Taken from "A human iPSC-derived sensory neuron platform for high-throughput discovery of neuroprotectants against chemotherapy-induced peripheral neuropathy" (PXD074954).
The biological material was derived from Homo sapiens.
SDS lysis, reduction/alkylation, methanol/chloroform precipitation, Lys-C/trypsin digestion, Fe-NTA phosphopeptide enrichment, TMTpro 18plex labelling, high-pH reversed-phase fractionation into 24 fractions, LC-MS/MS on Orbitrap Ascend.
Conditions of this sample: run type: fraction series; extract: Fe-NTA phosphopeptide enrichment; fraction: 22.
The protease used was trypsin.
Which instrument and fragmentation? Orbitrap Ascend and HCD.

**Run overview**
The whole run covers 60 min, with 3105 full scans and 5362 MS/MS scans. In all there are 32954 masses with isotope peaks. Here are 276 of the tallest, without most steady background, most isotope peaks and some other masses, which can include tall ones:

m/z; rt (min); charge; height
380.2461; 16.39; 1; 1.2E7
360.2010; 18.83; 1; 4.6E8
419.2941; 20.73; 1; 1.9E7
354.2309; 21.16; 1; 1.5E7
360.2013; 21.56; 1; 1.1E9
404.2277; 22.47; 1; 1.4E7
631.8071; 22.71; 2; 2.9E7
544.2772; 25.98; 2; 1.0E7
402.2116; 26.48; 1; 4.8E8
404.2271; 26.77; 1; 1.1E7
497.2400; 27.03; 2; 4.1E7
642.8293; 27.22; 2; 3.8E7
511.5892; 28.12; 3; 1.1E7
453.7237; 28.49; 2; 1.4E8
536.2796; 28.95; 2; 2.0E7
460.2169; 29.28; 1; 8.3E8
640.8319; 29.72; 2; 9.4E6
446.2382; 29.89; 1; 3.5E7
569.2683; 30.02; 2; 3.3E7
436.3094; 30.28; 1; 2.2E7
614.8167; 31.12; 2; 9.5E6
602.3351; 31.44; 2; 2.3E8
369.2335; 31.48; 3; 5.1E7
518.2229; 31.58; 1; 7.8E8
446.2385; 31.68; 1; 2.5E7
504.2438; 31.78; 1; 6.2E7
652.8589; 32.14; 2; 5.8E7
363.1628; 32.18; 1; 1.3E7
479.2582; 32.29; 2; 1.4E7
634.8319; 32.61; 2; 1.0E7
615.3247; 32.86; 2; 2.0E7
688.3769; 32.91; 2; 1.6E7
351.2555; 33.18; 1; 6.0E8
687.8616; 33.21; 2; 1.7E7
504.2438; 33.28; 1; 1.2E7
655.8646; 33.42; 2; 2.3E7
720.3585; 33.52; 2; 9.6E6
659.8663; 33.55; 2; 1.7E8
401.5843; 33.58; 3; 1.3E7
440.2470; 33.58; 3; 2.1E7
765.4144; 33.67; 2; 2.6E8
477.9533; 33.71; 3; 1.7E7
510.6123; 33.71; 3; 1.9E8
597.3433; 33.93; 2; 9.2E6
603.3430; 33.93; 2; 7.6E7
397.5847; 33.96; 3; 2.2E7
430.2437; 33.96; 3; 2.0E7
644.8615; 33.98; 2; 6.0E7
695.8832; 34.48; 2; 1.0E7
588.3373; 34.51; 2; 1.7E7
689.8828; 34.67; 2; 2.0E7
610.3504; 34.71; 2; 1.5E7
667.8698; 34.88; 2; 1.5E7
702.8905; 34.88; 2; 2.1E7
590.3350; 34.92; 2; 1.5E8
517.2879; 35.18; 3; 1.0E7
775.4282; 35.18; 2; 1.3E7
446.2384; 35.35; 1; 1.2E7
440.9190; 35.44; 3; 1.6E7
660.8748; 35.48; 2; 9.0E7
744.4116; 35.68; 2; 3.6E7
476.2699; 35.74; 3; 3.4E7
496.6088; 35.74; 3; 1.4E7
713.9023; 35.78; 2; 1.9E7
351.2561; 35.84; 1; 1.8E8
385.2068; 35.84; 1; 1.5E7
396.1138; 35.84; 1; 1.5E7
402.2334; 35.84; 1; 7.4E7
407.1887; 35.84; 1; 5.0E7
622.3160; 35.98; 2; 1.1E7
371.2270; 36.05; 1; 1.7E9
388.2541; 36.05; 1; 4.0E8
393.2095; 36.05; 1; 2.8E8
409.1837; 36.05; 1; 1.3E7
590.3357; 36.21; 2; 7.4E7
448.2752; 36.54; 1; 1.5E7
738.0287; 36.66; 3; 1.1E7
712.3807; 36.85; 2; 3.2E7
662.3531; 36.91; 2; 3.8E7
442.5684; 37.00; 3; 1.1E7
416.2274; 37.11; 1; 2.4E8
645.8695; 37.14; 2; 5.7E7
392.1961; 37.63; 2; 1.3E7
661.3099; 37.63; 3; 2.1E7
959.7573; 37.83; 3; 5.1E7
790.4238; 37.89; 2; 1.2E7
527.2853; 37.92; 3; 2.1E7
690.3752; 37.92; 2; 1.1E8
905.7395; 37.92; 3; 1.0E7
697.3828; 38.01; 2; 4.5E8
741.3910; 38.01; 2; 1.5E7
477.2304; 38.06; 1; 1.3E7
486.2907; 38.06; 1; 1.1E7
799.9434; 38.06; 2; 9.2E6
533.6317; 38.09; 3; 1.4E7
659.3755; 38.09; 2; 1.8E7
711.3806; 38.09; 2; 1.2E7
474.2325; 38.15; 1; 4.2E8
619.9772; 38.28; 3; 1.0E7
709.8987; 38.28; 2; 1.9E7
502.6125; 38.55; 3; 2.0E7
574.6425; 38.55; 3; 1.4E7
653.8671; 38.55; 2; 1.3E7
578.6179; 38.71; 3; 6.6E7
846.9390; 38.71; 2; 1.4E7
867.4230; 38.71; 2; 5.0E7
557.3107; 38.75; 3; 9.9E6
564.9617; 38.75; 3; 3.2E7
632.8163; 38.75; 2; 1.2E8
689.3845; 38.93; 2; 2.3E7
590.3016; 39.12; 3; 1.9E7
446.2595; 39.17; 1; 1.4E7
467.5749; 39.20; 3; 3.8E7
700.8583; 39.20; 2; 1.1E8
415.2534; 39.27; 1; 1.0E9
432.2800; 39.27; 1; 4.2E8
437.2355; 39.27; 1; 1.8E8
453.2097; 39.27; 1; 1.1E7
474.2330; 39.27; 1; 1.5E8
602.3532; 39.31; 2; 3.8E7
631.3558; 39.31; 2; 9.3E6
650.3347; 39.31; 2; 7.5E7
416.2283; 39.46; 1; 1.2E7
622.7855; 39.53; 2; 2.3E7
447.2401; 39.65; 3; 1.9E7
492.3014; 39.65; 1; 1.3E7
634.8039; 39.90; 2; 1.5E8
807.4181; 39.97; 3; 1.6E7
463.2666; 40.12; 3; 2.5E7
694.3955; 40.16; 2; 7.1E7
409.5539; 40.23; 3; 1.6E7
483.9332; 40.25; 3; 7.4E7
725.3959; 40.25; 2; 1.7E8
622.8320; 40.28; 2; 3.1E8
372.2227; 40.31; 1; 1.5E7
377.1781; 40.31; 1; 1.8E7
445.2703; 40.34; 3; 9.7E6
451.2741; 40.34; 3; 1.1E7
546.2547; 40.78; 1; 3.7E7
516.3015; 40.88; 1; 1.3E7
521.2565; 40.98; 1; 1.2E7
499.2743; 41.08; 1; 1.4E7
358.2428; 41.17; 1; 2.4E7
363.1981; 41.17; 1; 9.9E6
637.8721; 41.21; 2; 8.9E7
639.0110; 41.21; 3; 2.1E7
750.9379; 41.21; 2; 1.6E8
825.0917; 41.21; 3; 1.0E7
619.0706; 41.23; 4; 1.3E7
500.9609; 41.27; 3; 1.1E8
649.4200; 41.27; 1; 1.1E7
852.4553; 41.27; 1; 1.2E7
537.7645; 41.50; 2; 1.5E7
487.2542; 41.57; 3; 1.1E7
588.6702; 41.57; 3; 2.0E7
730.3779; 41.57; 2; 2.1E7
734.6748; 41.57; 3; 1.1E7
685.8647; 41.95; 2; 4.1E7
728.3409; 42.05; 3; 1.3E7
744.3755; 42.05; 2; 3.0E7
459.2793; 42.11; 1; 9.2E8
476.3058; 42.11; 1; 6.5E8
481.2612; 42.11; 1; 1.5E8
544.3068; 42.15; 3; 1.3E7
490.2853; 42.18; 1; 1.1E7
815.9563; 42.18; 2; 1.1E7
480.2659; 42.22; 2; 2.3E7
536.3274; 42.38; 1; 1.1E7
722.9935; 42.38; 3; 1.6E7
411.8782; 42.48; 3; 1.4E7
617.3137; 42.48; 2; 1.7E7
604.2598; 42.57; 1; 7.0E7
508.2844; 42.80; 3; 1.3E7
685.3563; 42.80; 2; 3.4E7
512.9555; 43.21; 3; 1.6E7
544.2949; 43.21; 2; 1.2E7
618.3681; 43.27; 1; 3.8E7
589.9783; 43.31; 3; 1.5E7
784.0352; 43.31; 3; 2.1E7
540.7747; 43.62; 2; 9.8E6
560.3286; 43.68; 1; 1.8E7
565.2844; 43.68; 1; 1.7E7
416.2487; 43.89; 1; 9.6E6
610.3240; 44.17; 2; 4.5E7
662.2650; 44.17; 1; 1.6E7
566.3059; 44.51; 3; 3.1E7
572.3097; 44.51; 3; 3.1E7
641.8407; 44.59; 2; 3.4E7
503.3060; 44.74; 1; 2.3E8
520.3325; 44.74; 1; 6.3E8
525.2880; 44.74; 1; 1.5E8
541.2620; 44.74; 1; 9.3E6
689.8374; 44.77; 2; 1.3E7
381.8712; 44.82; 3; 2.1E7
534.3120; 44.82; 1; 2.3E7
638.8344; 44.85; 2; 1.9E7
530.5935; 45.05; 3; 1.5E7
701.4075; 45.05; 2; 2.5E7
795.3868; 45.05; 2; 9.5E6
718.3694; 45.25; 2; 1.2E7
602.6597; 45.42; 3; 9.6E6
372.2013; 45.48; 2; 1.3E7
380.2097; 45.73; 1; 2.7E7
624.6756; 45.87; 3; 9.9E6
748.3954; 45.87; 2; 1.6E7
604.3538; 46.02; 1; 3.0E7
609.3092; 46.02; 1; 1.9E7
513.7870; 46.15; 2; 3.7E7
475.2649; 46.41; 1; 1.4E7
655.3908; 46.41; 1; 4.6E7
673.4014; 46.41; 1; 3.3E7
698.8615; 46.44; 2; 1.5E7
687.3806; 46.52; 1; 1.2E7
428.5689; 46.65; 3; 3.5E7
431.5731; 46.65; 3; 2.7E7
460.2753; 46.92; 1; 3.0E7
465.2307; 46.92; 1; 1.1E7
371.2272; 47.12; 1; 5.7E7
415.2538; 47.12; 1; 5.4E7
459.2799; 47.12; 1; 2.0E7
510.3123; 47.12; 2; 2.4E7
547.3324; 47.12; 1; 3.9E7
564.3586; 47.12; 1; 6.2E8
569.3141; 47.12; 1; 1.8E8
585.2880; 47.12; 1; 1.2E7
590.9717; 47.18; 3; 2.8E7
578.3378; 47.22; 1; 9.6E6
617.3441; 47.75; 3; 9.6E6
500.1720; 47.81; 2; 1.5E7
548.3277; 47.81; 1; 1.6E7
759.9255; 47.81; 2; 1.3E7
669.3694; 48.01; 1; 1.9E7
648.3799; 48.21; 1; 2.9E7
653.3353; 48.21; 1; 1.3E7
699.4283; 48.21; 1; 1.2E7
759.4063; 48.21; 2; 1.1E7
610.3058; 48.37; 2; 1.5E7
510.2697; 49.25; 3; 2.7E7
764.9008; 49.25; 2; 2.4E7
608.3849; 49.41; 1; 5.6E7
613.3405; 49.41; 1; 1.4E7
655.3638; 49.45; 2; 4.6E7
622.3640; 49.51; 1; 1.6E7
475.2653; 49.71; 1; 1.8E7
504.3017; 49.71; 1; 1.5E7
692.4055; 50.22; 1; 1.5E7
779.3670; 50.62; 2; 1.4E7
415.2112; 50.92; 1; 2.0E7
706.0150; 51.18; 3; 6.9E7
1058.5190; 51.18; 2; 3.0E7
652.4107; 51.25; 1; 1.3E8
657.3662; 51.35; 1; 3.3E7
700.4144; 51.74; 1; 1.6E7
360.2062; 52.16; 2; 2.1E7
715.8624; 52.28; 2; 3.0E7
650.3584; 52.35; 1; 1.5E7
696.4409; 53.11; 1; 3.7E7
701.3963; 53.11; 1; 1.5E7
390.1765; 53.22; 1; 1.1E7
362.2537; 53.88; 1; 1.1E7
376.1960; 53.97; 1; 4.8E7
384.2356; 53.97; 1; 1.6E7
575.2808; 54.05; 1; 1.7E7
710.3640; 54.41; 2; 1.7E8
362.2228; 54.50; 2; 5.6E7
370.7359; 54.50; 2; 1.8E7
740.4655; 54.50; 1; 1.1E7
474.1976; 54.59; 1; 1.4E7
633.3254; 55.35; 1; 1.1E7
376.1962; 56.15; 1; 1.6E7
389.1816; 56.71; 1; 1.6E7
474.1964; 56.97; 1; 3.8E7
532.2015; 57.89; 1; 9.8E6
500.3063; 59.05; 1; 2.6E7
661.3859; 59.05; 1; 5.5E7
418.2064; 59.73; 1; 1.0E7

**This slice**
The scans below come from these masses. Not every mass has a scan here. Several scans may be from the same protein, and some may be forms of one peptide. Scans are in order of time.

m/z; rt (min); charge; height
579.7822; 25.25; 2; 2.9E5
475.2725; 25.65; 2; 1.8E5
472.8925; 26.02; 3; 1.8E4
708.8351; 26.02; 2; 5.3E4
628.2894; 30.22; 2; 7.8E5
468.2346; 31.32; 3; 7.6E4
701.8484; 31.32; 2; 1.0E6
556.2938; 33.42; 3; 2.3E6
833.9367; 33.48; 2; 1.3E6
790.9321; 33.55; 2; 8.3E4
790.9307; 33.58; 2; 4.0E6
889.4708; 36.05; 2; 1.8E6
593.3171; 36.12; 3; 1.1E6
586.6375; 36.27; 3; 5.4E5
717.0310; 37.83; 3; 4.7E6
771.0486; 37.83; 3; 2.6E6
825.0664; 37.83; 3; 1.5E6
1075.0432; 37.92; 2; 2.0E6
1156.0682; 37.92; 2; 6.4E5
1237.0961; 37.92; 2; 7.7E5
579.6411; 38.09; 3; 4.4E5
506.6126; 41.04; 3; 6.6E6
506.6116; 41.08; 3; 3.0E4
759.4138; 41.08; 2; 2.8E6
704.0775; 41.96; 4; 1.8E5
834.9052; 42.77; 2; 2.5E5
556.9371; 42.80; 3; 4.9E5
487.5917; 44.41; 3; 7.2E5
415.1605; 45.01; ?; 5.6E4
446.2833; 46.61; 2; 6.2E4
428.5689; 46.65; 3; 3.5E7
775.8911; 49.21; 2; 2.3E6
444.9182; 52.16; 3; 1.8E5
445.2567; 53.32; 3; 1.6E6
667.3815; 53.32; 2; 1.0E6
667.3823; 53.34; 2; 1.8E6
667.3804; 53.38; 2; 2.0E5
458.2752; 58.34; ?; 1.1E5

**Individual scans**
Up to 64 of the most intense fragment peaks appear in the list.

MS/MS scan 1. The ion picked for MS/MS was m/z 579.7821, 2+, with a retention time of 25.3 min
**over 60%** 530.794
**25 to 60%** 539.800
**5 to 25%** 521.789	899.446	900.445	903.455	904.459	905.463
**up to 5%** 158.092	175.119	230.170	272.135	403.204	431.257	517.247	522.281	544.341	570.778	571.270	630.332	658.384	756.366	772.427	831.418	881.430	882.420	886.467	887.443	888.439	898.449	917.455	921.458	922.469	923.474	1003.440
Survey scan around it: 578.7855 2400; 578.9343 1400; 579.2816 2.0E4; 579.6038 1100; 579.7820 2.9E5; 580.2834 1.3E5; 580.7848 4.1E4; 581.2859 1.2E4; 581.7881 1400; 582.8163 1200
Matches:
* (tmtpro)-GS(ph)LNGGNR	99%
Source protein: Bridge-like lipid transfer protein family member 1 (BLTP1, Q2LD37)
Annotation: 175.119 -> y1 +R | 403.204 -> y4 +GGN | 517.247 -> y5 +N | 630.332 -> y6 +L | 756.366 -> b4 | 158.092 -> y1-NH3 | 272.135 -> y2-NH3 | 431.257 -> b2-H3PO4 | 544.341 -> b3-H3PO4 | 658.384 -> b4-H3PO4 | 772.427 -> b6-H3PO4 | 886.467 -> b7-H3PO4 | 530.794 -> precursor-H3PO4²⁺ | 570.778 -> precursor-H2O²⁺ | 571.270 -> precursor-NH3²⁺

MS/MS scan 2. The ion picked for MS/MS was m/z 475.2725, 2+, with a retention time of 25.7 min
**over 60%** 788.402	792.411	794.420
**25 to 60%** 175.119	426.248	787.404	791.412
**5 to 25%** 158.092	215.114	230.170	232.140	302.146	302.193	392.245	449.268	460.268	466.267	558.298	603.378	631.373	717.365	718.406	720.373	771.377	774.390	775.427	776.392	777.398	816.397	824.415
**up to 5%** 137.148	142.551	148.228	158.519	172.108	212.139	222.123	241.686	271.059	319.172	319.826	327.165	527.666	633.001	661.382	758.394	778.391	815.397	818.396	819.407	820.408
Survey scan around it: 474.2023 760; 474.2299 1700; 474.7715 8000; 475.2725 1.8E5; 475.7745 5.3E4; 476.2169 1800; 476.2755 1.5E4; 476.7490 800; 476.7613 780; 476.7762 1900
Matches:
* (tmtpro)-SGS(-h2o)LSGR	85%
Source protein: Serine/threonine-protein kinase N1 (PKN1, Q16512)
Annotation: 175.119 -> y1 +R | 232.140 -> y2 +G | 319.172 -> y3 +S | 558.298 -> y6 +GS(-h2o)L | 392.245 -> b1 +(tmtpro)-S | 449.268 -> b2 +G | 631.373 -> b4 +S(-h2o)L | 718.406 -> b5 +S | 775.427 -> b6 +G | 158.092 -> y1-NH3 | 215.114 -> y2-NH3 | 302.146 -> y3-NH3 | 603.378 -> a4 | 466.267 -> precursor-H2O²⁺ | 327.165 -> int. GS(-h2o)LS

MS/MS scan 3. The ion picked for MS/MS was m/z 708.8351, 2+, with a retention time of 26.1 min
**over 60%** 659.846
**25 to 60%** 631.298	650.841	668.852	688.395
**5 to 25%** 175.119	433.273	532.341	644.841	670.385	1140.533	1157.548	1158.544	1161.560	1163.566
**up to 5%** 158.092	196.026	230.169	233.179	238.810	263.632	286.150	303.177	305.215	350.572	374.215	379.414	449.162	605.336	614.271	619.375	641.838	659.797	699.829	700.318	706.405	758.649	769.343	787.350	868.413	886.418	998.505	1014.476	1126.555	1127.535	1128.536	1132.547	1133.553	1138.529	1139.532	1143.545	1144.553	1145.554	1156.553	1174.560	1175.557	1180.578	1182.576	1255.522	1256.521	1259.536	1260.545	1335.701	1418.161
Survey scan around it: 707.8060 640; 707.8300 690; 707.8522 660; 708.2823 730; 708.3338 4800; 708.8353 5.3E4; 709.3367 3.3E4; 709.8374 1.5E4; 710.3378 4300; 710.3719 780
Matches:
* (tmtpro)-QVSS(ph)PC(cam)AQR	99%
Source protein: SANT and BTB domain regulator of class switch recombination (SANBR, Q6NSI8)
Annotation: 175.119 -> y1 +R | 303.177 -> y2 +Q | 374.215 -> y3 +A | 631.298 -> y5 +PC(cam) | 433.273 -> b1 +(tmtpro)-Q | 532.341 -> b2 +V | 619.375 -> b3 +S | 158.092 -> y1-NH3 | 286.150 -> y2-NH3 | 614.271 -> y5-NH3 | 787.350 -> y7-H3PO4 | 886.418 -> y8-H3PO4 | 688.395 -> b4-H3PO4 | 769.343 -> b4-NH3 | 659.846 -> precursor-H3PO4²⁺ | 699.829 -> precursor-H2O²⁺ | 700.318 -> precursor-NH3²⁺ | 305.215 -> intact tag

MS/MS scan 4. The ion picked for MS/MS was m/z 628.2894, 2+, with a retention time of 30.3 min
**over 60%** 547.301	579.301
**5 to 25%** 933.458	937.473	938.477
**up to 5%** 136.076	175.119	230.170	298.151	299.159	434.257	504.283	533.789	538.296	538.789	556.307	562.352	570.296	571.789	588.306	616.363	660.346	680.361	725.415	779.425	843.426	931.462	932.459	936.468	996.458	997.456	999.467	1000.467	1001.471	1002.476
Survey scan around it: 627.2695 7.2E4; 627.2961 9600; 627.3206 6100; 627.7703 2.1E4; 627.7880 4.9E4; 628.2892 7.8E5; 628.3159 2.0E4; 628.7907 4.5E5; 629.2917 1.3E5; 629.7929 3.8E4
Matches:
* (tmtpro)-EM(ox)VYAS(ph)R	90%
Source protein: SRC kinase signaling inhibitor 1 (SRCIN1, Q9C0H9)
Annotation: 175.119 -> y1 +R | 434.257 -> b1 +(tmtpro)-E | 680.361 -> b3 +M(ox)V | 843.426 -> b4 +Y | 616.363 -> b3-CH4SO | 779.425 -> b4-CH4SO | 579.301 -> precursor-H3PO4²⁺ | 136.076 -> immonium Y

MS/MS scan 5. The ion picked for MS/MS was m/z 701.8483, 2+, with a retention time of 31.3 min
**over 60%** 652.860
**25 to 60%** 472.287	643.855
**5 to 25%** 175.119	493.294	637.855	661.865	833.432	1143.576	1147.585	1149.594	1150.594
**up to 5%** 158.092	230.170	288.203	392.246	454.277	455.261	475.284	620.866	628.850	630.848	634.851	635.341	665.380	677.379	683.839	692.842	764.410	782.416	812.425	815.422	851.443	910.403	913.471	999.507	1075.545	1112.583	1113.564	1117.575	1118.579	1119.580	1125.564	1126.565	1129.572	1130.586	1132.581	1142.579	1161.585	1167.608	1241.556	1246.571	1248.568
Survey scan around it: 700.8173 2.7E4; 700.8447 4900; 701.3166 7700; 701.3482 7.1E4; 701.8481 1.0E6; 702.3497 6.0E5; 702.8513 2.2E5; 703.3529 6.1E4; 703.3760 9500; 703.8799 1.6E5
Matches:
* (tmtpro)-STPSSS(ph)PSLR	98%
Source protein: Protein Aster-A (GRAMD1A, Q96CP6)
Annotation: 175.119 -> y1 +R | 288.203 -> y2 +L | 472.287 -> y4 +PS | 910.403 -> y8 | 392.246 -> b1 +(tmtpro)-S | 493.294 -> b2 +T | 677.379 -> b4 +PS | 764.410 -> b5 +S | 158.092 -> y1-NH3 | 454.277 -> y4-H2O | 455.261 -> y4-NH3 | 812.425 -> y8-H3PO4 | 913.471 -> y9-H3PO4 | 475.284 -> b2-H2O | 833.432 -> b6-H3PO4 | 652.860 -> precursor-H3PO4²⁺ | 692.842 -> precursor-H2O²⁺

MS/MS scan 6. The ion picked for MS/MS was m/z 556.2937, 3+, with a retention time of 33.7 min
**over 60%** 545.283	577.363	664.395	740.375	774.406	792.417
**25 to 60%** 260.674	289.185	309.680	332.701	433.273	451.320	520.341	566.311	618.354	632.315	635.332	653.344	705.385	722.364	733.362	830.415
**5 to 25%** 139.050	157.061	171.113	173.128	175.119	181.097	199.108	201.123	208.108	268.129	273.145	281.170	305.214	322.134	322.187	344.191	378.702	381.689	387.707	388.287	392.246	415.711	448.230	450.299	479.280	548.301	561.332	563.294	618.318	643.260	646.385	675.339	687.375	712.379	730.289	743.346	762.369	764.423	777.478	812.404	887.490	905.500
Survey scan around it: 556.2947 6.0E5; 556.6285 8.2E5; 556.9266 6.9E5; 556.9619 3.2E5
Matches:
* (tmtpro)-QQGSSLSGS(ph)K(tmtpro)	99%
Source protein: ARF GTPase-activating protein GIT2 (GIT2, Q14161)
Annotation: 451.320 -> y1 +K(tmtpro) | 618.318 -> y2 +S(ph) | 675.339 -> y3 +G | 762.369 -> y4 +S | 381.689 -> y4²⁺ | 433.273 -> b1 +(tmtpro)-Q | 561.332 -> b2 +Q | 618.354 -> b3 +G | 705.385 -> b4 +S | 792.417 -> b5 +S | 905.500 -> b6 +L | 520.341 -> y2-H3PO4 | 260.674 -> y2-H3PO4²⁺ | 577.363 -> y3-H3PO4 | 289.185 -> y3-H3PO4²⁺ | 664.395 -> y4-H3PO4 | 332.701 -> y4-H3PO4²⁺ | 777.478 -> y5-H3PO4 | 687.375 -> b4-H2O | 774.406 -> b5-H2O | 887.490 -> b6-H2O | 764.423 -> a5 | 173.128 -> int. SL-CO | 201.123 -> int. SL | 305.214 -> intact tag

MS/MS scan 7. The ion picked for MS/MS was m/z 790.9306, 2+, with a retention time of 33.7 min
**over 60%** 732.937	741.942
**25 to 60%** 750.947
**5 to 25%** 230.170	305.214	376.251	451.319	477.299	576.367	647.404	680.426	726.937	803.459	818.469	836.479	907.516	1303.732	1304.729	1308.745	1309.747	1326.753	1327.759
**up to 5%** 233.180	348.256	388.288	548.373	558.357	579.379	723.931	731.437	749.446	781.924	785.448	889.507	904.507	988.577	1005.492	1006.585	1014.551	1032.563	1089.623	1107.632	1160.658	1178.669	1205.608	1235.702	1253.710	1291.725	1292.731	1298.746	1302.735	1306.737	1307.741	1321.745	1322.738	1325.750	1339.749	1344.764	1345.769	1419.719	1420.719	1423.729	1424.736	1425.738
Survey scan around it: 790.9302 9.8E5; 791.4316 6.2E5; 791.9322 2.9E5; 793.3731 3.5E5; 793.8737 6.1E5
Matches:
* (tmtpro)-ATVASS(ph)TQK(tmtpro)	75%
* (tmtpro)-ATVAS(ph)STQK(tmtpro)	25%
The peaks do not settle the modification site.
Source protein: Septin-9 (SEPTIN9, Q9UHD8)
Annotation (top candidate): 451.319 -> y1 +K(tmtpro) | 579.379 -> y2 +Q | 680.426 -> y3 +T | 1005.492 -> y6 +ASS(ph) | 1205.608 -> y8 +TV | 376.251 -> b1 +(tmtpro)-A | 477.299 -> b2 +T | 576.367 -> b3 +V | 647.404 -> b4 +A | 749.446 -> y4-H3PO4 | 836.479 -> y5-H3PO4 | 907.516 -> y6-H3PO4 | 1006.585 -> y7-H3PO4 | 1107.632 -> y8-H3PO4 | 558.357 -> b3-H2O | 803.459 -> b6-H3PO4 | 904.507 -> b7-H3PO4 | 1032.563 -> b8-H3PO4 | 348.256 -> a1 | 548.373 -> a3 | 741.942 -> precursor-H3PO4²⁺ | 781.924 -> precursor-H2O²⁺ | 305.214 -> intact tag

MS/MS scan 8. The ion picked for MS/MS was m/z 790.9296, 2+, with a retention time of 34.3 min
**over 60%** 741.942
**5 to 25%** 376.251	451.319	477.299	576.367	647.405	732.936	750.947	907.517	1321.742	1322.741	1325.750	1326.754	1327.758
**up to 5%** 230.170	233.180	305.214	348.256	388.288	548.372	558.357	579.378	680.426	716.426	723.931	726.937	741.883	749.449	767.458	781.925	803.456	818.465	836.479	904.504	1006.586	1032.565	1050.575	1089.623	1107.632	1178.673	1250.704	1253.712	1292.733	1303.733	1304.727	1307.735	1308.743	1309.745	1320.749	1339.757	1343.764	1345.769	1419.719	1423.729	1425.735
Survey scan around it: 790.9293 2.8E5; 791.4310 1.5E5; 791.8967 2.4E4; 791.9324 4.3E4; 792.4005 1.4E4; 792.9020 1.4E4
Matches:
* (tmtpro)-ATVAS(ph)STQK(tmtpro)	98%
Source protein: Septin-9 (SEPTIN9, Q9UHD8)
Annotation: 451.319 -> y1 +K(tmtpro) | 579.378 -> y2 +Q | 680.426 -> y3 +T | 767.458 -> y4 +S | 376.251 -> b1 +(tmtpro)-A | 477.299 -> b2 +T | 576.367 -> b3 +V | 647.405 -> b4 +A | 749.449 -> y4-H2O | 836.479 -> y5-H3PO4 | 907.517 -> y6-H3PO4 | 1006.586 -> y7-H3PO4 | 1107.632 -> y8-H3PO4 | 558.357 -> b3-H2O | 716.426 -> b5-H3PO4 | 803.456 -> b6-H3PO4 | 904.504 -> b7-H3PO4 | 1032.565 -> b8-H3PO4 | 348.256 -> a1 | 548.372 -> a3 | 741.942 -> precursor-H3PO4²⁺ | 781.925 -> precursor-H2O²⁺ | 305.214 -> intact tag

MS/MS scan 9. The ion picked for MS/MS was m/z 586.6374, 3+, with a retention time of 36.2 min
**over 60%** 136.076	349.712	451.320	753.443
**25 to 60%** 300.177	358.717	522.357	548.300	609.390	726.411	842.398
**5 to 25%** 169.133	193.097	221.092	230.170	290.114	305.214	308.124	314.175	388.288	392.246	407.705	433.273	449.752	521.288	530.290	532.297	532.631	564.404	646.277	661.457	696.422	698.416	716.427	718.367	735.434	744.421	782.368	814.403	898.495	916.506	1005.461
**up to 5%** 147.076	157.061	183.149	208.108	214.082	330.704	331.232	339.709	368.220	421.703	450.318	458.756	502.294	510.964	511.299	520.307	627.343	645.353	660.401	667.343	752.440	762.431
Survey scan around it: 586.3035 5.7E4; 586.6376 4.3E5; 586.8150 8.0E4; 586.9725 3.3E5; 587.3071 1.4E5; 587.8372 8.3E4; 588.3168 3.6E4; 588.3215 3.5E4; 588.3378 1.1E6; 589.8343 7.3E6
Matches:
* (tmtpro)-SSS(ph)PVYGSSAK(tmtpro)	75%
* (tmtpro)-SS(ph)SPVYGSSAK(tmtpro)	20%
The peaks do not settle the modification site.
Source protein: Paxillin (PXN, P49023)
Annotation (top candidate): 451.320 -> y1 +K(tmtpro) | 522.357 -> y2 +A | 609.390 -> y3 +S | 696.422 -> y4 +S | 753.443 -> y5 +G | 916.506 -> y6 +Y | 458.756 -> y6²⁺ | 392.246 -> b1 +(tmtpro)-S | 646.277 -> b3 +SS(ph) | 842.398 -> b5 +PV | 1005.461 -> b6 +Y | 339.709 -> y4-H2O²⁺ | 735.434 -> y5-H2O | 368.220 -> y5-H2O²⁺ | 898.495 -> y6-H2O | 449.752 -> y6-H2O²⁺ | 548.300 -> b3-H3PO4 | 645.353 -> b4-H3PO4 | 744.421 -> b5-H3PO4 | 814.403 -> a5 | 193.097 -> int. YG-CO | 221.092 -> int. YG | 290.114 -> int. YGS-H2O | 308.124 -> int. YGS | 136.076 -> immonium Y | 305.214 -> intact tag

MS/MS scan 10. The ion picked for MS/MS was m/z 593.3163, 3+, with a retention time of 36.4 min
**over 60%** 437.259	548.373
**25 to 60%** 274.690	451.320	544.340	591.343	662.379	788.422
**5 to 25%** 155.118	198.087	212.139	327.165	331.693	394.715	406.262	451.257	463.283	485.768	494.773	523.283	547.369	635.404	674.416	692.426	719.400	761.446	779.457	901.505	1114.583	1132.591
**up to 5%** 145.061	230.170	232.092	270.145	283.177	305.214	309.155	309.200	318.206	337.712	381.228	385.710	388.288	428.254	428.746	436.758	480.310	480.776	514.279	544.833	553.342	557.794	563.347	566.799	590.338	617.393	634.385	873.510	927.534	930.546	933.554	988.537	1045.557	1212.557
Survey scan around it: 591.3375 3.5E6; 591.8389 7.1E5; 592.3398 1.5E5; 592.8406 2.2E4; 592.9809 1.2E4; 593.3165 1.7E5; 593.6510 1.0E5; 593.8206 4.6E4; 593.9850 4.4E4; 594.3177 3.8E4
Matches:
* (tmtpro)-TGQAGS(ph)LSGSPK(tmtpro)	99%
Source protein: MYND-type zinc finger-containing chromatin reader ZMYND8 (ZMYND8, Q9ULU4)
Annotation: 451.320 -> y1 +K(tmtpro) | 548.373 -> y2 +P | 274.690 -> y2²⁺ | 635.404 -> y3 +S | 318.206 -> y3²⁺ | 692.426 -> y4 +G | 779.457 -> y5 +S | 406.262 -> b1 +(tmtpro)-T | 463.283 -> b2 +G | 591.343 -> b3 +Q | 662.379 -> b4 +A | 719.400 -> b5 +G | 617.393 -> y3-H2O | 309.200 -> y3-H2O²⁺ | 674.416 -> y4-H2O | 337.712 -> y4-H2O²⁺ | 761.446 -> y5-H2O | 381.228 -> y5-H2O²⁺ | 788.422 -> b6-H3PO4 | 901.505 -> b7-H3PO4 | 988.537 -> b8-H3PO4 | 1045.557 -> b9-H3PO4 | 1132.591 -> b10-H3PO4 | 1212.557 -> b10-H2O | 563.347 -> a3 | 634.385 -> a4 | 145.061 -> int. SG | 232.092 -> int. SGS | 305.214 -> intact tag

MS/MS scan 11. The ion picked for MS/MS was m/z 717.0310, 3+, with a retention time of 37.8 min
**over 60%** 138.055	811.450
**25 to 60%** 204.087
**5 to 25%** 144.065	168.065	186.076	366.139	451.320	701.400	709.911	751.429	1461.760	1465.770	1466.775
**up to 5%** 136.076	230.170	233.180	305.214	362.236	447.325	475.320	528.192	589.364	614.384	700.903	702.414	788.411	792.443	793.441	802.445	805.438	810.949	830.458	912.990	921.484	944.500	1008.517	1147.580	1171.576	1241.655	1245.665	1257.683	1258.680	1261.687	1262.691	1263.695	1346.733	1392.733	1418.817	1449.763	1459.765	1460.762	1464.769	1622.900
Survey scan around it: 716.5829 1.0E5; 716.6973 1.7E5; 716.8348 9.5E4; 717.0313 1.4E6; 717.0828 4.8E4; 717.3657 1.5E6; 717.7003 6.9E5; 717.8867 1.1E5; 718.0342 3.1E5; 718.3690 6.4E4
Matches:
* (tmtpro)-GIN(HexNAc2Hex2)ESYK(tmtpro)	90%
Source protein: Palmitoyl-protein thioesterase 1 (PPT1, P50897)
Annotation: 451.320 -> y1 +K(tmtpro) | 614.384 -> y2 +Y | 830.458 -> y4 +ES | 944.500 -> y5 +N | 362.236 -> b1 +(tmtpro)-G | 475.320 -> b2 +I | 589.364 -> b3 +N | 805.438 -> b5 +ES | 788.411 -> b5-NH3 | 447.325 -> a2 | 138.055 -> oxonium HexNAc fragment | 144.065 -> oxonium HexNAc fragment | 168.065 -> oxonium HexNAc-2H2O | 186.076 -> oxonium HexNAc-H2O | 204.087 -> oxonium HexNAc | 366.139 -> oxonium HexHexNAc | 528.192 -> oxonium Hex2HexNAc | 709.911 -> Y0²⁺ | 811.450 -> Y1²⁺ | 912.990 -> Y2²⁺ | 1418.817 -> Y0 | 136.076 -> immonium Y | 305.214 -> intact tag

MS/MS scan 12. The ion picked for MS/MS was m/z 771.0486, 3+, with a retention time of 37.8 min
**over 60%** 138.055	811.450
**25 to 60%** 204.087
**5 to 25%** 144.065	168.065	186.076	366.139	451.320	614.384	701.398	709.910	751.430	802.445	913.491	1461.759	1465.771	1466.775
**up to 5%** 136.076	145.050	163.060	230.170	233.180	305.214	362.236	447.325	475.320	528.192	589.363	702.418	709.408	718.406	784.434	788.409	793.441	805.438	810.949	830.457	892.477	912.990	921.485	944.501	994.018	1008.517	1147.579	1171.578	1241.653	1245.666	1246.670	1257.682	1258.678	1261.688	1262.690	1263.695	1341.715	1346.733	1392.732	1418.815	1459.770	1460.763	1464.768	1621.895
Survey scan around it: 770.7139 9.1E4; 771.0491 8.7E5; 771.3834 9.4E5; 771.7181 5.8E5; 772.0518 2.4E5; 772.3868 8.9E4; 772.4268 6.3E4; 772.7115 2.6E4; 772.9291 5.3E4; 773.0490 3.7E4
Matches:
* (tmtpro)-GIN(HexNAc2Hex3)ESYK(tmtpro)	90%
Source protein: Palmitoyl-protein thioesterase 1 (PPT1, P50897)
Annotation: 451.320 -> y1 +K(tmtpro) | 614.384 -> y2 +Y | 830.457 -> y4 +ES | 944.501 -> y5 +N | 362.236 -> b1 +(tmtpro)-G | 475.320 -> b2 +I | 589.363 -> b3 +N | 718.406 -> b4 +E | 805.438 -> b5 +S | 788.409 -> b5-NH3 | 447.325 -> a2 | 138.055 -> oxonium HexNAc fragment | 144.065 -> oxonium HexNAc fragment | 168.065 -> oxonium HexNAc-2H2O | 186.076 -> oxonium HexNAc-H2O | 204.087 -> oxonium HexNAc | 366.139 -> oxonium HexHexNAc | 528.192 -> oxonium Hex2HexNAc | 709.910 -> Y0²⁺ | 811.450 -> Y1²⁺ | 912.990 -> Y2²⁺ | 994.018 -> Y3²⁺ | 1418.815 -> Y0 | 1621.895 -> Y1 | 136.076 -> immonium Y | 305.214 -> intact tag | 913.491 -> Y2²⁺ iso1

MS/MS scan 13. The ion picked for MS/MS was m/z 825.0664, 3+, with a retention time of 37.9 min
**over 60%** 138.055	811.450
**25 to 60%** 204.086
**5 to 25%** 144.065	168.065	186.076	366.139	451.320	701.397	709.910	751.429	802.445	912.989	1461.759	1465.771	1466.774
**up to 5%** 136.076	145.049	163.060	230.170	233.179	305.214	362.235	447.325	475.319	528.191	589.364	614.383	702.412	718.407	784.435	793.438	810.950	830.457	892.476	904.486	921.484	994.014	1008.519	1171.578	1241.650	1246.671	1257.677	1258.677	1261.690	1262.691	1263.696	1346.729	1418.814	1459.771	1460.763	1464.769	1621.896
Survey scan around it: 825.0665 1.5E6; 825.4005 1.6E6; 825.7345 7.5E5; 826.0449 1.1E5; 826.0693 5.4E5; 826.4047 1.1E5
Matches:
* (tmtpro)-GIN(HexNAc2Hex4)ESYK(tmtpro)	90%
Source protein: Palmitoyl-protein thioesterase 1 (PPT1, P50897)
Annotation: 451.320 -> y1 +K(tmtpro) | 614.383 -> y2 +Y | 830.457 -> y4 +ES | 362.235 -> b1 +(tmtpro)-G | 475.319 -> b2 +I | 589.364 -> b3 +N | 718.407 -> b4 +E | 447.325 -> a2 | 138.055 -> oxonium HexNAc fragment | 144.065 -> oxonium HexNAc fragment | 168.065 -> oxonium HexNAc-2H2O | 186.076 -> oxonium HexNAc-H2O | 204.086 -> oxonium HexNAc | 366.139 -> oxonium HexHexNAc | 528.191 -> oxonium Hex2HexNAc | 709.910 -> Y0²⁺ | 811.450 -> Y1²⁺ | 912.989 -> Y2²⁺ | 994.014 -> Y3²⁺ | 1418.814 -> Y0 | 1621.896 -> Y1 | 136.076 -> immonium Y | 305.214 -> intact tag

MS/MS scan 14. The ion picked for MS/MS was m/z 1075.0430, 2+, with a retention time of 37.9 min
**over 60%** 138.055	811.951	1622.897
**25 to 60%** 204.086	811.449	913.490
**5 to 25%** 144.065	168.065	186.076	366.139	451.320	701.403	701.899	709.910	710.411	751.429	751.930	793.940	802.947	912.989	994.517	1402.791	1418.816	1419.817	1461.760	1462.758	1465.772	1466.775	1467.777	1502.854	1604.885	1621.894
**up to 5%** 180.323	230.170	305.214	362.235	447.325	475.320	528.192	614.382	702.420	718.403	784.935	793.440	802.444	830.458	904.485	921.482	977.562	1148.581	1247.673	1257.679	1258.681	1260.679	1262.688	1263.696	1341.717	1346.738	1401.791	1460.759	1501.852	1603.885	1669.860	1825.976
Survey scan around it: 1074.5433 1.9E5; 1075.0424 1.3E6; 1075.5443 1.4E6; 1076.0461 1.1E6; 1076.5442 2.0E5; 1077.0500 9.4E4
Matches:
* (tmtpro)-GIN(HexNAc2Hex2)ESYK(tmtpro)	90%
Source protein: Palmitoyl-protein thioesterase 1 (PPT1, P50897)
Annotation: 451.320 -> y1 +K(tmtpro) | 614.382 -> y2 +Y | 830.458 -> y4 +ES | 362.235 -> b1 +(tmtpro)-G | 475.320 -> b2 +I | 718.403 -> b4 +NE | 447.325 -> a2 | 138.055 -> oxonium HexNAc fragment | 144.065 -> oxonium HexNAc fragment | 168.065 -> oxonium HexNAc-2H2O | 186.076 -> oxonium HexNAc-H2O | 204.086 -> oxonium HexNAc | 366.139 -> oxonium HexHexNAc | 528.192 -> oxonium Hex2HexNAc | 709.910 -> Y0²⁺ | 811.449 -> Y1²⁺ | 912.989 -> Y2²⁺ | 1418.816 -> Y0 | 1621.894 -> Y1 | 305.214 -> intact tag | 710.411 -> Y0²⁺ iso1

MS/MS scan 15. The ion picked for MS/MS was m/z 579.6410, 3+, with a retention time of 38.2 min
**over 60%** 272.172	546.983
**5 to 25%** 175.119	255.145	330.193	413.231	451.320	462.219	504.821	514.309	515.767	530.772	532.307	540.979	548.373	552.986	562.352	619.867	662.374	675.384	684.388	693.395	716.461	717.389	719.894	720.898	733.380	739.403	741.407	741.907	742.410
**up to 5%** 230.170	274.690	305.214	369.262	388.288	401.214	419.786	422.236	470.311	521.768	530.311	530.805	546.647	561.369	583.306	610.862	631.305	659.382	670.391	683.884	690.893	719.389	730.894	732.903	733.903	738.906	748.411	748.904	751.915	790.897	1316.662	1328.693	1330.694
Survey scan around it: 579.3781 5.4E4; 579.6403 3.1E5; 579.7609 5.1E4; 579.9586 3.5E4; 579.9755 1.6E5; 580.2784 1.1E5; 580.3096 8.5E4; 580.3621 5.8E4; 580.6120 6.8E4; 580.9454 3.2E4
Matches:
* (tmtpro)-K(tmtpro)TTS(ph)TEEPR	95%
Source protein: Intermembrane lipid transfer protein VPS13D (VPS13D, Q5THJ4)
Annotation: 175.119 -> y1 +R | 272.172 -> y2 +P | 401.214 -> y3 +E | 631.305 -> y5 +TE | 369.262 -> b1²⁺ +(tmtpro)-K(tmtpro) | 419.786 -> b2²⁺ +T | 470.311 -> b3²⁺ +T | 733.380 -> b7²⁺ | 255.145 -> y2-NH3 | 504.821 -> b4-H3PO4²⁺ | 619.867 -> b6-H3PO4²⁺ | 684.388 -> b7-H3PO4²⁺ | 546.983 -> precursor-H3PO4³⁺ | 305.214 -> intact tag

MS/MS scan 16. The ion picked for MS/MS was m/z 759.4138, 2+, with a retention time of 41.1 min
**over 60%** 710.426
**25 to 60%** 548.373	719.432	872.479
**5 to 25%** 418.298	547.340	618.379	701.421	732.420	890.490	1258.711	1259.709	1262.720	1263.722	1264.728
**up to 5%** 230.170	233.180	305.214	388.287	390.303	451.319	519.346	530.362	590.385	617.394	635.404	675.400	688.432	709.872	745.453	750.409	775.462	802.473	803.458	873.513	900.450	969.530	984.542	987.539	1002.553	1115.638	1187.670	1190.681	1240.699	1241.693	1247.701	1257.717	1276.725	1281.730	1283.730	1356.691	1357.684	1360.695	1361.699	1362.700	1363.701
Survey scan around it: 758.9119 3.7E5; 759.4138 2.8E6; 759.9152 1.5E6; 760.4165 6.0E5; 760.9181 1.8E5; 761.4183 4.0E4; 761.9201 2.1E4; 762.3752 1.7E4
Matches:
* (tmtpro)-LEAGGAS(ph)PK(tmtpro)	99%
Source protein: Uncharacterized protein C6orf47 (C6orf47, O95873)
Annotation: 451.319 -> y1 +K(tmtpro) | 548.373 -> y2 +P | 900.450 -> y6 | 418.298 -> b1 +(tmtpro)-L | 547.340 -> b2 +E | 618.379 -> b3 +A | 675.400 -> b4 +G | 732.420 -> b5 +G | 803.458 -> b6 +A | 530.362 -> y2-H2O | 617.394 -> y3-H3PO4 | 688.432 -> y4-H3PO4 | 745.453 -> y5-H3PO4 | 802.473 -> y6-H3PO4 | 873.513 -> y7-H3PO4 | 1002.553 -> y8-H3PO4 | 872.479 -> b7-H3PO4 | 969.530 -> b8-H3PO4 | 390.303 -> a1 | 519.346 -> a2 | 590.385 -> a3 | 775.462 -> a6 | 710.426 -> precursor-H3PO4²⁺ | 750.409 -> precursor-H2O²⁺ | 305.214 -> intact tag

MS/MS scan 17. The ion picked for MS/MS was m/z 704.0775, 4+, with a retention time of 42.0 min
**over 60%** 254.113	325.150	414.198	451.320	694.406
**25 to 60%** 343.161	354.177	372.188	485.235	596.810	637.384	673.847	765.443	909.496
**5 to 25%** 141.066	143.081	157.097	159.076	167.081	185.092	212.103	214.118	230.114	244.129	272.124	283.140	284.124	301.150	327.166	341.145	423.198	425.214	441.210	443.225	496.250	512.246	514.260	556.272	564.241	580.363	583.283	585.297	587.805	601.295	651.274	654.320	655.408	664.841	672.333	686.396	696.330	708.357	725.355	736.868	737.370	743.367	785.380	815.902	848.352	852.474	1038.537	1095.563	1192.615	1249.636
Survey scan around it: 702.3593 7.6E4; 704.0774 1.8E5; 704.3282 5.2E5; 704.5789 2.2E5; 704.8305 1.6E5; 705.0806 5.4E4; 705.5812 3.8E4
Matches:
* (ac)-AASAAAASAAAASAASGS(ph)PGPGEGSAGGEK(tmtpro)	95%
Source protein: Transcription intermediary factor 1-beta (TRIM28, Q13263)
Annotation: 451.320 -> y1 +K(tmtpro) | 580.363 -> y2 +E | 637.384 -> y3 +G | 694.406 -> y4 +G | 765.443 -> y5 +A | 852.474 -> y6 +S | 909.496 -> y7 +G | 1038.537 -> y8 +E | 1095.563 -> y9 +G | 1192.615 -> y10 +P | 596.810 -> y10²⁺ | 1249.636 -> y11 +G | 673.847 -> y12²⁺ +P | 185.092 -> b2 +(ac)-AA | 272.124 -> b3 +S | 343.161 -> b4 +A | 414.198 -> b5 +A | 485.235 -> b6 +A | 556.272 -> b7 +A | 785.380 -> b10 +SAA | 587.805 -> y10-H2O²⁺ | 664.841 -> y12-H2O²⁺ | 708.357 -> y13-H3PO4²⁺ | 736.868 -> y14-H3PO4²⁺ | 815.902 -> y16-H3PO4²⁺ | 167.081 -> b2-H2O | 254.113 -> b3-H2O | 325.150 -> b4-H2O | 696.330 -> b9-H2O | 157.097 -> a2 | 244.129 -> a3 | 141.066 -> int. AS-H2O | 143.081 -> int. AA | 159.076 -> int. AS | 212.103 -> int. GPG | 214.118 -> int. AAA | 230.114 -> int. ASA | 284.124 -> int. PGE | 301.150 -> int. ASAA | 341.145 -> int. GPGE | 737.370 -> y14-H3PO4²⁺ iso1

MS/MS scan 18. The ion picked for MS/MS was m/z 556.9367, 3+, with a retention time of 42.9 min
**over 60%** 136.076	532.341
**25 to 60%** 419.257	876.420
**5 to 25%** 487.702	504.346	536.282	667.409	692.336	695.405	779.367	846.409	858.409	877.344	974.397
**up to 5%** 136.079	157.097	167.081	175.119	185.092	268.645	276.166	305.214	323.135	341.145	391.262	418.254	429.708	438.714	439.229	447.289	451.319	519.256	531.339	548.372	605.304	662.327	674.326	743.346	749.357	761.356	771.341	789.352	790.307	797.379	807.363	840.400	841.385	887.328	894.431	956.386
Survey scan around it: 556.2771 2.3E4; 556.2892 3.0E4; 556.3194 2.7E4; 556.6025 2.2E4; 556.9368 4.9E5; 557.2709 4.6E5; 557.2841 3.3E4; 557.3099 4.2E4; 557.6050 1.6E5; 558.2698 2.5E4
Matches:
* (tmtpro)-NLYPSSS(ph)PYTR	90%
* (tmtpro)-NLYPSS(ph)SPYTR	10%
The peaks do not settle the modification site.
Source protein: Protein SGT1 homolog (SUGT1, Q9Y2Z0)
Annotation (top candidate): 175.119 -> y1 +R | 276.166 -> y2 +T | 439.229 -> y3 +Y | 536.282 -> y4 +P | 268.645 -> y4²⁺ | 790.307 -> y6 +SS(ph) | 877.344 -> y7 +S | 974.397 -> y8 +P | 487.702 -> y8²⁺ | 419.257 -> b1 +(tmtpro)-N | 532.341 -> b2 +L | 695.405 -> b3 +Y | 519.256 -> y4-NH3 | 605.304 -> y5-H3PO4 | 692.336 -> y6-H3PO4 | 779.367 -> y7-H3PO4 | 876.420 -> y8-H3PO4 | 956.386 -> y8-H2O | 438.714 -> y8-H3PO4²⁺ | 391.262 -> a1 | 504.346 -> a2 | 667.409 -> a3 | 157.097 -> int. PS-CO | 167.081 -> int. PS-H2O | 185.092 -> int. PS | 136.076 -> immonium Y | 305.214 -> intact tag

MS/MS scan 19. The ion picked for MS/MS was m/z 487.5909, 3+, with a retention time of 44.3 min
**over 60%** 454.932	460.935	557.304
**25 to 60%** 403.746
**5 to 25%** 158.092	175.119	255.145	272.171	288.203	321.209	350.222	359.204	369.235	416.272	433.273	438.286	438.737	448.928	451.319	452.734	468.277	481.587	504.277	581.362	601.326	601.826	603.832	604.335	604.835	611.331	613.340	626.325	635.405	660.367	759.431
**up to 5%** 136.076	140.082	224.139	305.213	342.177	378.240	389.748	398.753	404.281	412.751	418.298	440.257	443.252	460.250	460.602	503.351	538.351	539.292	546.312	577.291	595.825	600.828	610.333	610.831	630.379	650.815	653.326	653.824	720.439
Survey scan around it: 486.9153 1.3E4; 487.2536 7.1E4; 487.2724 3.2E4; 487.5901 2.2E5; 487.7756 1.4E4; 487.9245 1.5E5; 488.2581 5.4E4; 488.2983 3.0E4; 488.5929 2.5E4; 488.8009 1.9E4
Matches:
* (tmtpro)-YLRS(ph)PTSPR	99%
Source protein: Nestin (NES, P48681)
Annotation: 175.119 -> y1 +R | 272.171 -> y2 +P | 359.204 -> y3 +S | 460.250 -> y4 +T | 557.304 -> y5 +P | 468.277 -> b1 +(tmtpro)-Y | 581.362 -> b2 +L | 369.235 -> b3²⁺ +R | 452.734 -> b4²⁺ +S(ph) | 158.092 -> y1-NH3 | 255.145 -> y2-NH3 | 342.177 -> y3-NH3 | 539.292 -> y5-H2O | 626.325 -> y6-H3PO4 | 720.439 -> b3-NH3 | 403.746 -> b4-H3PO4²⁺ | 546.312 -> b7-H3PO4²⁺ | 454.932 -> precursor-H3PO4³⁺ | 481.587 -> precursor-H2O³⁺ | 136.076 -> immonium Y | 305.213 -> intact tag

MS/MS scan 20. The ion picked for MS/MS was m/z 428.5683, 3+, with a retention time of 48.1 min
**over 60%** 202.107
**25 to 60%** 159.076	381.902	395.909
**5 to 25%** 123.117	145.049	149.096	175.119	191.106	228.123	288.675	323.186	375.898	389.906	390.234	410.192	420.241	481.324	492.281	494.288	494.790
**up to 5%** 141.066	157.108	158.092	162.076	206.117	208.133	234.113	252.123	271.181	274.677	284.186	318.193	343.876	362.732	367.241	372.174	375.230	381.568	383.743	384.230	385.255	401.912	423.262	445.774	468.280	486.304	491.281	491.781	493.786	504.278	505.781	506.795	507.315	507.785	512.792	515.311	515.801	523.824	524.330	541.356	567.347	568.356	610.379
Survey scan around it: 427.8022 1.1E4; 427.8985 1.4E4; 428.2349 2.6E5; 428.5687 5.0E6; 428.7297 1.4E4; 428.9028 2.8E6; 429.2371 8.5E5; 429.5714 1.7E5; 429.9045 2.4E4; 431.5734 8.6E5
Matches:
* (tmtpro)-DRS(ph)PLRR	90%
Source protein: RNA-binding protein 14 (RBM14, Q96PK6) (or a close relative)
Annotation: 175.119 -> y1 +R | 541.356 -> y4 +PLR | 271.181 -> y4²⁺ | 420.241 -> b1 +(tmtpro)-D | 288.675 -> b2²⁺ +R | 372.174 -> b3²⁺ +S(ph) | 157.108 -> y1-H2O | 158.092 -> y1-NH3 | 524.330 -> y4-NH3 | 610.379 -> y5-H3PO4 | 383.743 -> y6-H3PO4²⁺ | 323.186 -> b3-H3PO4²⁺ | 395.909 -> precursor-H3PO4³⁺

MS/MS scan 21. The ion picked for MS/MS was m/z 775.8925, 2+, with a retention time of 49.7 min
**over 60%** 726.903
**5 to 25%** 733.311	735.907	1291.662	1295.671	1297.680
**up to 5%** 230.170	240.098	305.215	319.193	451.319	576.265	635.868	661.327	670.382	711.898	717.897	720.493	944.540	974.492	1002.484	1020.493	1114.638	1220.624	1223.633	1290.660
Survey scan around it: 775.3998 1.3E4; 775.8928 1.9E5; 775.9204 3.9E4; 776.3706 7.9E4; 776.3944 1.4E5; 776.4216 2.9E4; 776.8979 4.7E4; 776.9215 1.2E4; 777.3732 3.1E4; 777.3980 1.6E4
Matches: not identified

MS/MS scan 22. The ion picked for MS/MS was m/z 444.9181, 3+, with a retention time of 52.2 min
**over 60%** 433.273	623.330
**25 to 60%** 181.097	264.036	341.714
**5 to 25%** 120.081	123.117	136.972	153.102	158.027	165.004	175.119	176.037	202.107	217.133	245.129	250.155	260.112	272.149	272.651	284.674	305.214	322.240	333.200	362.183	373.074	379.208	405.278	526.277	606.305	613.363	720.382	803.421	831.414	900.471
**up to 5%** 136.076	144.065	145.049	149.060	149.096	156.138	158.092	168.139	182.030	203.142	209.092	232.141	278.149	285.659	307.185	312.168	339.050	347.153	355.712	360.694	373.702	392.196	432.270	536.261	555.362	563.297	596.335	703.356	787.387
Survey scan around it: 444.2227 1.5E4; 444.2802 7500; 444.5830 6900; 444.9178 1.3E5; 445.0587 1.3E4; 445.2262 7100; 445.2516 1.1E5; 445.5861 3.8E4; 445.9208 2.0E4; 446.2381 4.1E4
Matches:
* (tmtpro)-QPT(-h2o)PPFFGR	90%
Source protein: RNA-binding protein 14 (RBM14, Q96PK6)
Annotation: 175.119 -> y1 +R | 232.141 -> y2 +G | 379.208 -> y3 +F | 526.277 -> y4 +F | 623.330 -> y5 +P | 312.168 -> y5²⁺ | 720.382 -> y6 +P | 360.694 -> y6²⁺ | 803.421 -> y7 +T(-h2o) | 900.471 -> y8 +P | 433.273 -> b1 +(tmtpro)-Q | 613.363 -> b3 +PT(-h2o) | 158.092 -> y1-NH3 | 362.183 -> y3-NH3 | 606.305 -> y5-NH3 | 703.356 -> y6-NH3 | 596.335 -> b3-NH3 | 405.278 -> a1 | 153.102 -> int. PT(-h2o)-CO | 181.097 -> int. PT(-h2o) | 217.133 -> int. PF-CO | 245.129 -> int. PF | 278.149 -> int. PT(-h2o)P | 392.196 -> int. PFF | 120.081 -> immonium F | 305.214 -> intact tag

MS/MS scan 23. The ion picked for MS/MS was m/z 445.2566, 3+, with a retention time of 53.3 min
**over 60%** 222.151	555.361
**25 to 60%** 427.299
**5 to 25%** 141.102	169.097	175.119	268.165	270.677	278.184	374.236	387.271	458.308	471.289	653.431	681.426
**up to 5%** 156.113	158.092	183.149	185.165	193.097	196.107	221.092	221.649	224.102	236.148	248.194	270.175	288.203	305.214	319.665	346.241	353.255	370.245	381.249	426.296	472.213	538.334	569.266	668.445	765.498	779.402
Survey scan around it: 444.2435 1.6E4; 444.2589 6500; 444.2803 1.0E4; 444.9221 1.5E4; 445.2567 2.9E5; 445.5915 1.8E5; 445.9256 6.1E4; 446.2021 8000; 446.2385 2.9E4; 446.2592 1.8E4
Matches:
* (tmtpro)-S(ph)PPLPAVIR	99%
Source protein: ATPase MORC2 (MORC2, Q9Y6X9)
Annotation: 175.119 -> y1 +R | 288.203 -> y2 +I | 387.271 -> y3 +V | 458.308 -> y4 +A | 555.361 -> y5 +P | 278.184 -> y5²⁺ | 668.445 -> y6 +L | 765.498 -> y7 +P | 472.213 -> b1 +(tmtpro)-S(ph) | 569.266 -> b2 +P | 779.402 -> b4 +PL | 158.092 -> y1-NH3 | 370.245 -> y3-NH3 | 538.334 -> y5-NH3 | 471.289 -> b2-H3PO4 | 681.426 -> b4-H3PO4 | 141.102 -> int. PA-CO | 169.097 -> int. PA | 268.165 -> int. PAV | 381.249 -> int. LPAV | 305.214 -> intact tag

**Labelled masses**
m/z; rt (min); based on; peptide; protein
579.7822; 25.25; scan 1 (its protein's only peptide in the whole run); (tmtpro)-GS(ph)LNGGNR; BLTP1 (rests on one peptide)
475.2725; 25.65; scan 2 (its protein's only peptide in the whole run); (tmtpro)-SGS(-h2o)LSGR; PKN1 (rests on one peptide)
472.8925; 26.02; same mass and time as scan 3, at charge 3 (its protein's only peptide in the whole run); (tmtpro)-QVSS(ph)PC(cam)AQR; SANBR (rests on one peptide)
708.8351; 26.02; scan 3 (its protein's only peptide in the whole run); (tmtpro)-QVSS(ph)PC(cam)AQR; SANBR (rests on one peptide)
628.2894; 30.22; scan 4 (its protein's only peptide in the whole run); (tmtpro)-EM(ox)VYAS(ph)R; SRCIN1 (rests on one peptide)
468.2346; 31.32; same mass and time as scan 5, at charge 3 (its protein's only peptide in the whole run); (tmtpro)-STPSSS(ph)PSLR; GRAMD1A (rests on one peptide)
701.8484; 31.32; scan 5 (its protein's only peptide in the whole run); (tmtpro)-STPSSS(ph)PSLR; GRAMD1A (rests on one peptide)
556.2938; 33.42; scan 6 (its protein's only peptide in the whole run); (tmtpro)-QQGSSLSGS(ph)K(tmtpro); GIT2 (rests on one peptide)
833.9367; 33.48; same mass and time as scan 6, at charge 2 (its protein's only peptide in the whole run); (tmtpro)-QQGSSLSGS(ph)K(tmtpro); GIT2 (rests on one peptide)
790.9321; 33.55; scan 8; (tmtpro)-ATVAS(ph)STQK(tmtpro); SEPTIN9
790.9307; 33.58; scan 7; (tmtpro)-ATVASS(ph)TQK(tmtpro) (site uncertain); SEPTIN9
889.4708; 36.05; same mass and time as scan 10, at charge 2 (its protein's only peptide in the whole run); (tmtpro)-TGQAGS(ph)LSGSPK(tmtpro); ZMYND8 (rests on one peptide)
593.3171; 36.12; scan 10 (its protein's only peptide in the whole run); (tmtpro)-TGQAGS(ph)LSGSPK(tmtpro); ZMYND8 (rests on one peptide)
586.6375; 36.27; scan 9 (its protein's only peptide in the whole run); (tmtpro)-SSS(ph)PVYGSSAK(tmtpro) (site uncertain); PXN (rests on one peptide)
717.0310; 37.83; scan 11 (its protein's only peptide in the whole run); (tmtpro)-GIN(HexNAc2Hex2)ESYK(tmtpro); PPT1 (rests on one peptide)
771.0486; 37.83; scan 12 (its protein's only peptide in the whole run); (tmtpro)-GIN(HexNAc2Hex3)ESYK(tmtpro); PPT1 (rests on one peptide)
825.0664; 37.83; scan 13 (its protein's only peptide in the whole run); (tmtpro)-GIN(HexNAc2Hex4)ESYK(tmtpro); PPT1 (rests on one peptide)
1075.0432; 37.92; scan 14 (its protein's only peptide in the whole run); (tmtpro)-GIN(HexNAc2Hex2)ESYK(tmtpro); PPT1 (rests on one peptide)
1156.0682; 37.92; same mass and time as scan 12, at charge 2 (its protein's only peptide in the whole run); (tmtpro)-GIN(HexNAc2Hex3)ESYK(tmtpro); PPT1 (rests on one peptide)
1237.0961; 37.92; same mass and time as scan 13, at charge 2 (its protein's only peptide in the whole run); (tmtpro)-GIN(HexNAc2Hex4)ESYK(tmtpro); PPT1 (rests on one peptide)
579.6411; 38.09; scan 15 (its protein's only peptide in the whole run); (tmtpro)-K(tmtpro)TTS(ph)TEEPR; VPS13D (rests on one peptide)
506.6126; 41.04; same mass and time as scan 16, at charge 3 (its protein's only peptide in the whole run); (tmtpro)-LEAGGAS(ph)PK(tmtpro); C6orf47 (rests on one peptide)
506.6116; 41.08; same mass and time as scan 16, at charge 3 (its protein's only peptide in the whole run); (tmtpro)-LEAGGAS(ph)PK(tmtpro); C6orf47 (rests on one peptide)
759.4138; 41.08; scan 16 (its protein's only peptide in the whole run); (tmtpro)-LEAGGAS(ph)PK(tmtpro); C6orf47 (rests on one peptide)
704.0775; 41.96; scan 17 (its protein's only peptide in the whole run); (ac)-AASAAAASAAAASAASGS(ph)PGPGEGSAGGEK(tmtpro); TRIM28 (rests on one peptide)
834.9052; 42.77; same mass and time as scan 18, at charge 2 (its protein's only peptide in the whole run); (tmtpro)-NLYPSSS(ph)PYTR (site uncertain); SUGT1 (rests on one peptide)
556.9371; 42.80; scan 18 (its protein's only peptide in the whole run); (tmtpro)-NLYPSSS(ph)PYTR (site uncertain); SUGT1 (rests on one peptide)
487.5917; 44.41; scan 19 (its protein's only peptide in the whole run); (tmtpro)-YLRS(ph)PTSPR; NES (rests on one peptide)
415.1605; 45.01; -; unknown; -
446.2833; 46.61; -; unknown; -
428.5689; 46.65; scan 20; (tmtpro)-DRS(ph)PLRR; RBM14 (or a close relative)
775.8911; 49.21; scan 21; unknown; -
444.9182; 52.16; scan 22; (tmtpro)-QPT(-h2o)PPFFGR; RBM14
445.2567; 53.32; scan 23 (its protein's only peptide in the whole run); (tmtpro)-S(ph)PPLPAVIR; MORC2 (rests on one peptide)
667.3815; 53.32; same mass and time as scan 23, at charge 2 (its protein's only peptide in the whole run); (tmtpro)-S(ph)PPLPAVIR; MORC2 (rests on one peptide)
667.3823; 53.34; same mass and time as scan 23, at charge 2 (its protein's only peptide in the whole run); (tmtpro)-S(ph)PPLPAVIR; MORC2 (rests on one peptide)
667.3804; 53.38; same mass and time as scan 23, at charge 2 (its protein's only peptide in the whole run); (tmtpro)-S(ph)PPLPAVIR; MORC2 (rests on one peptide)
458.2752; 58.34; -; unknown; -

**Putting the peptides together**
- Scans 20 and 22: 2 peptides of RNA-binding protein 14 (RBM14, Q96PK6). These scans cover residues 204-219 of its 669 residues. 1 of the peptides could also come from a close relative.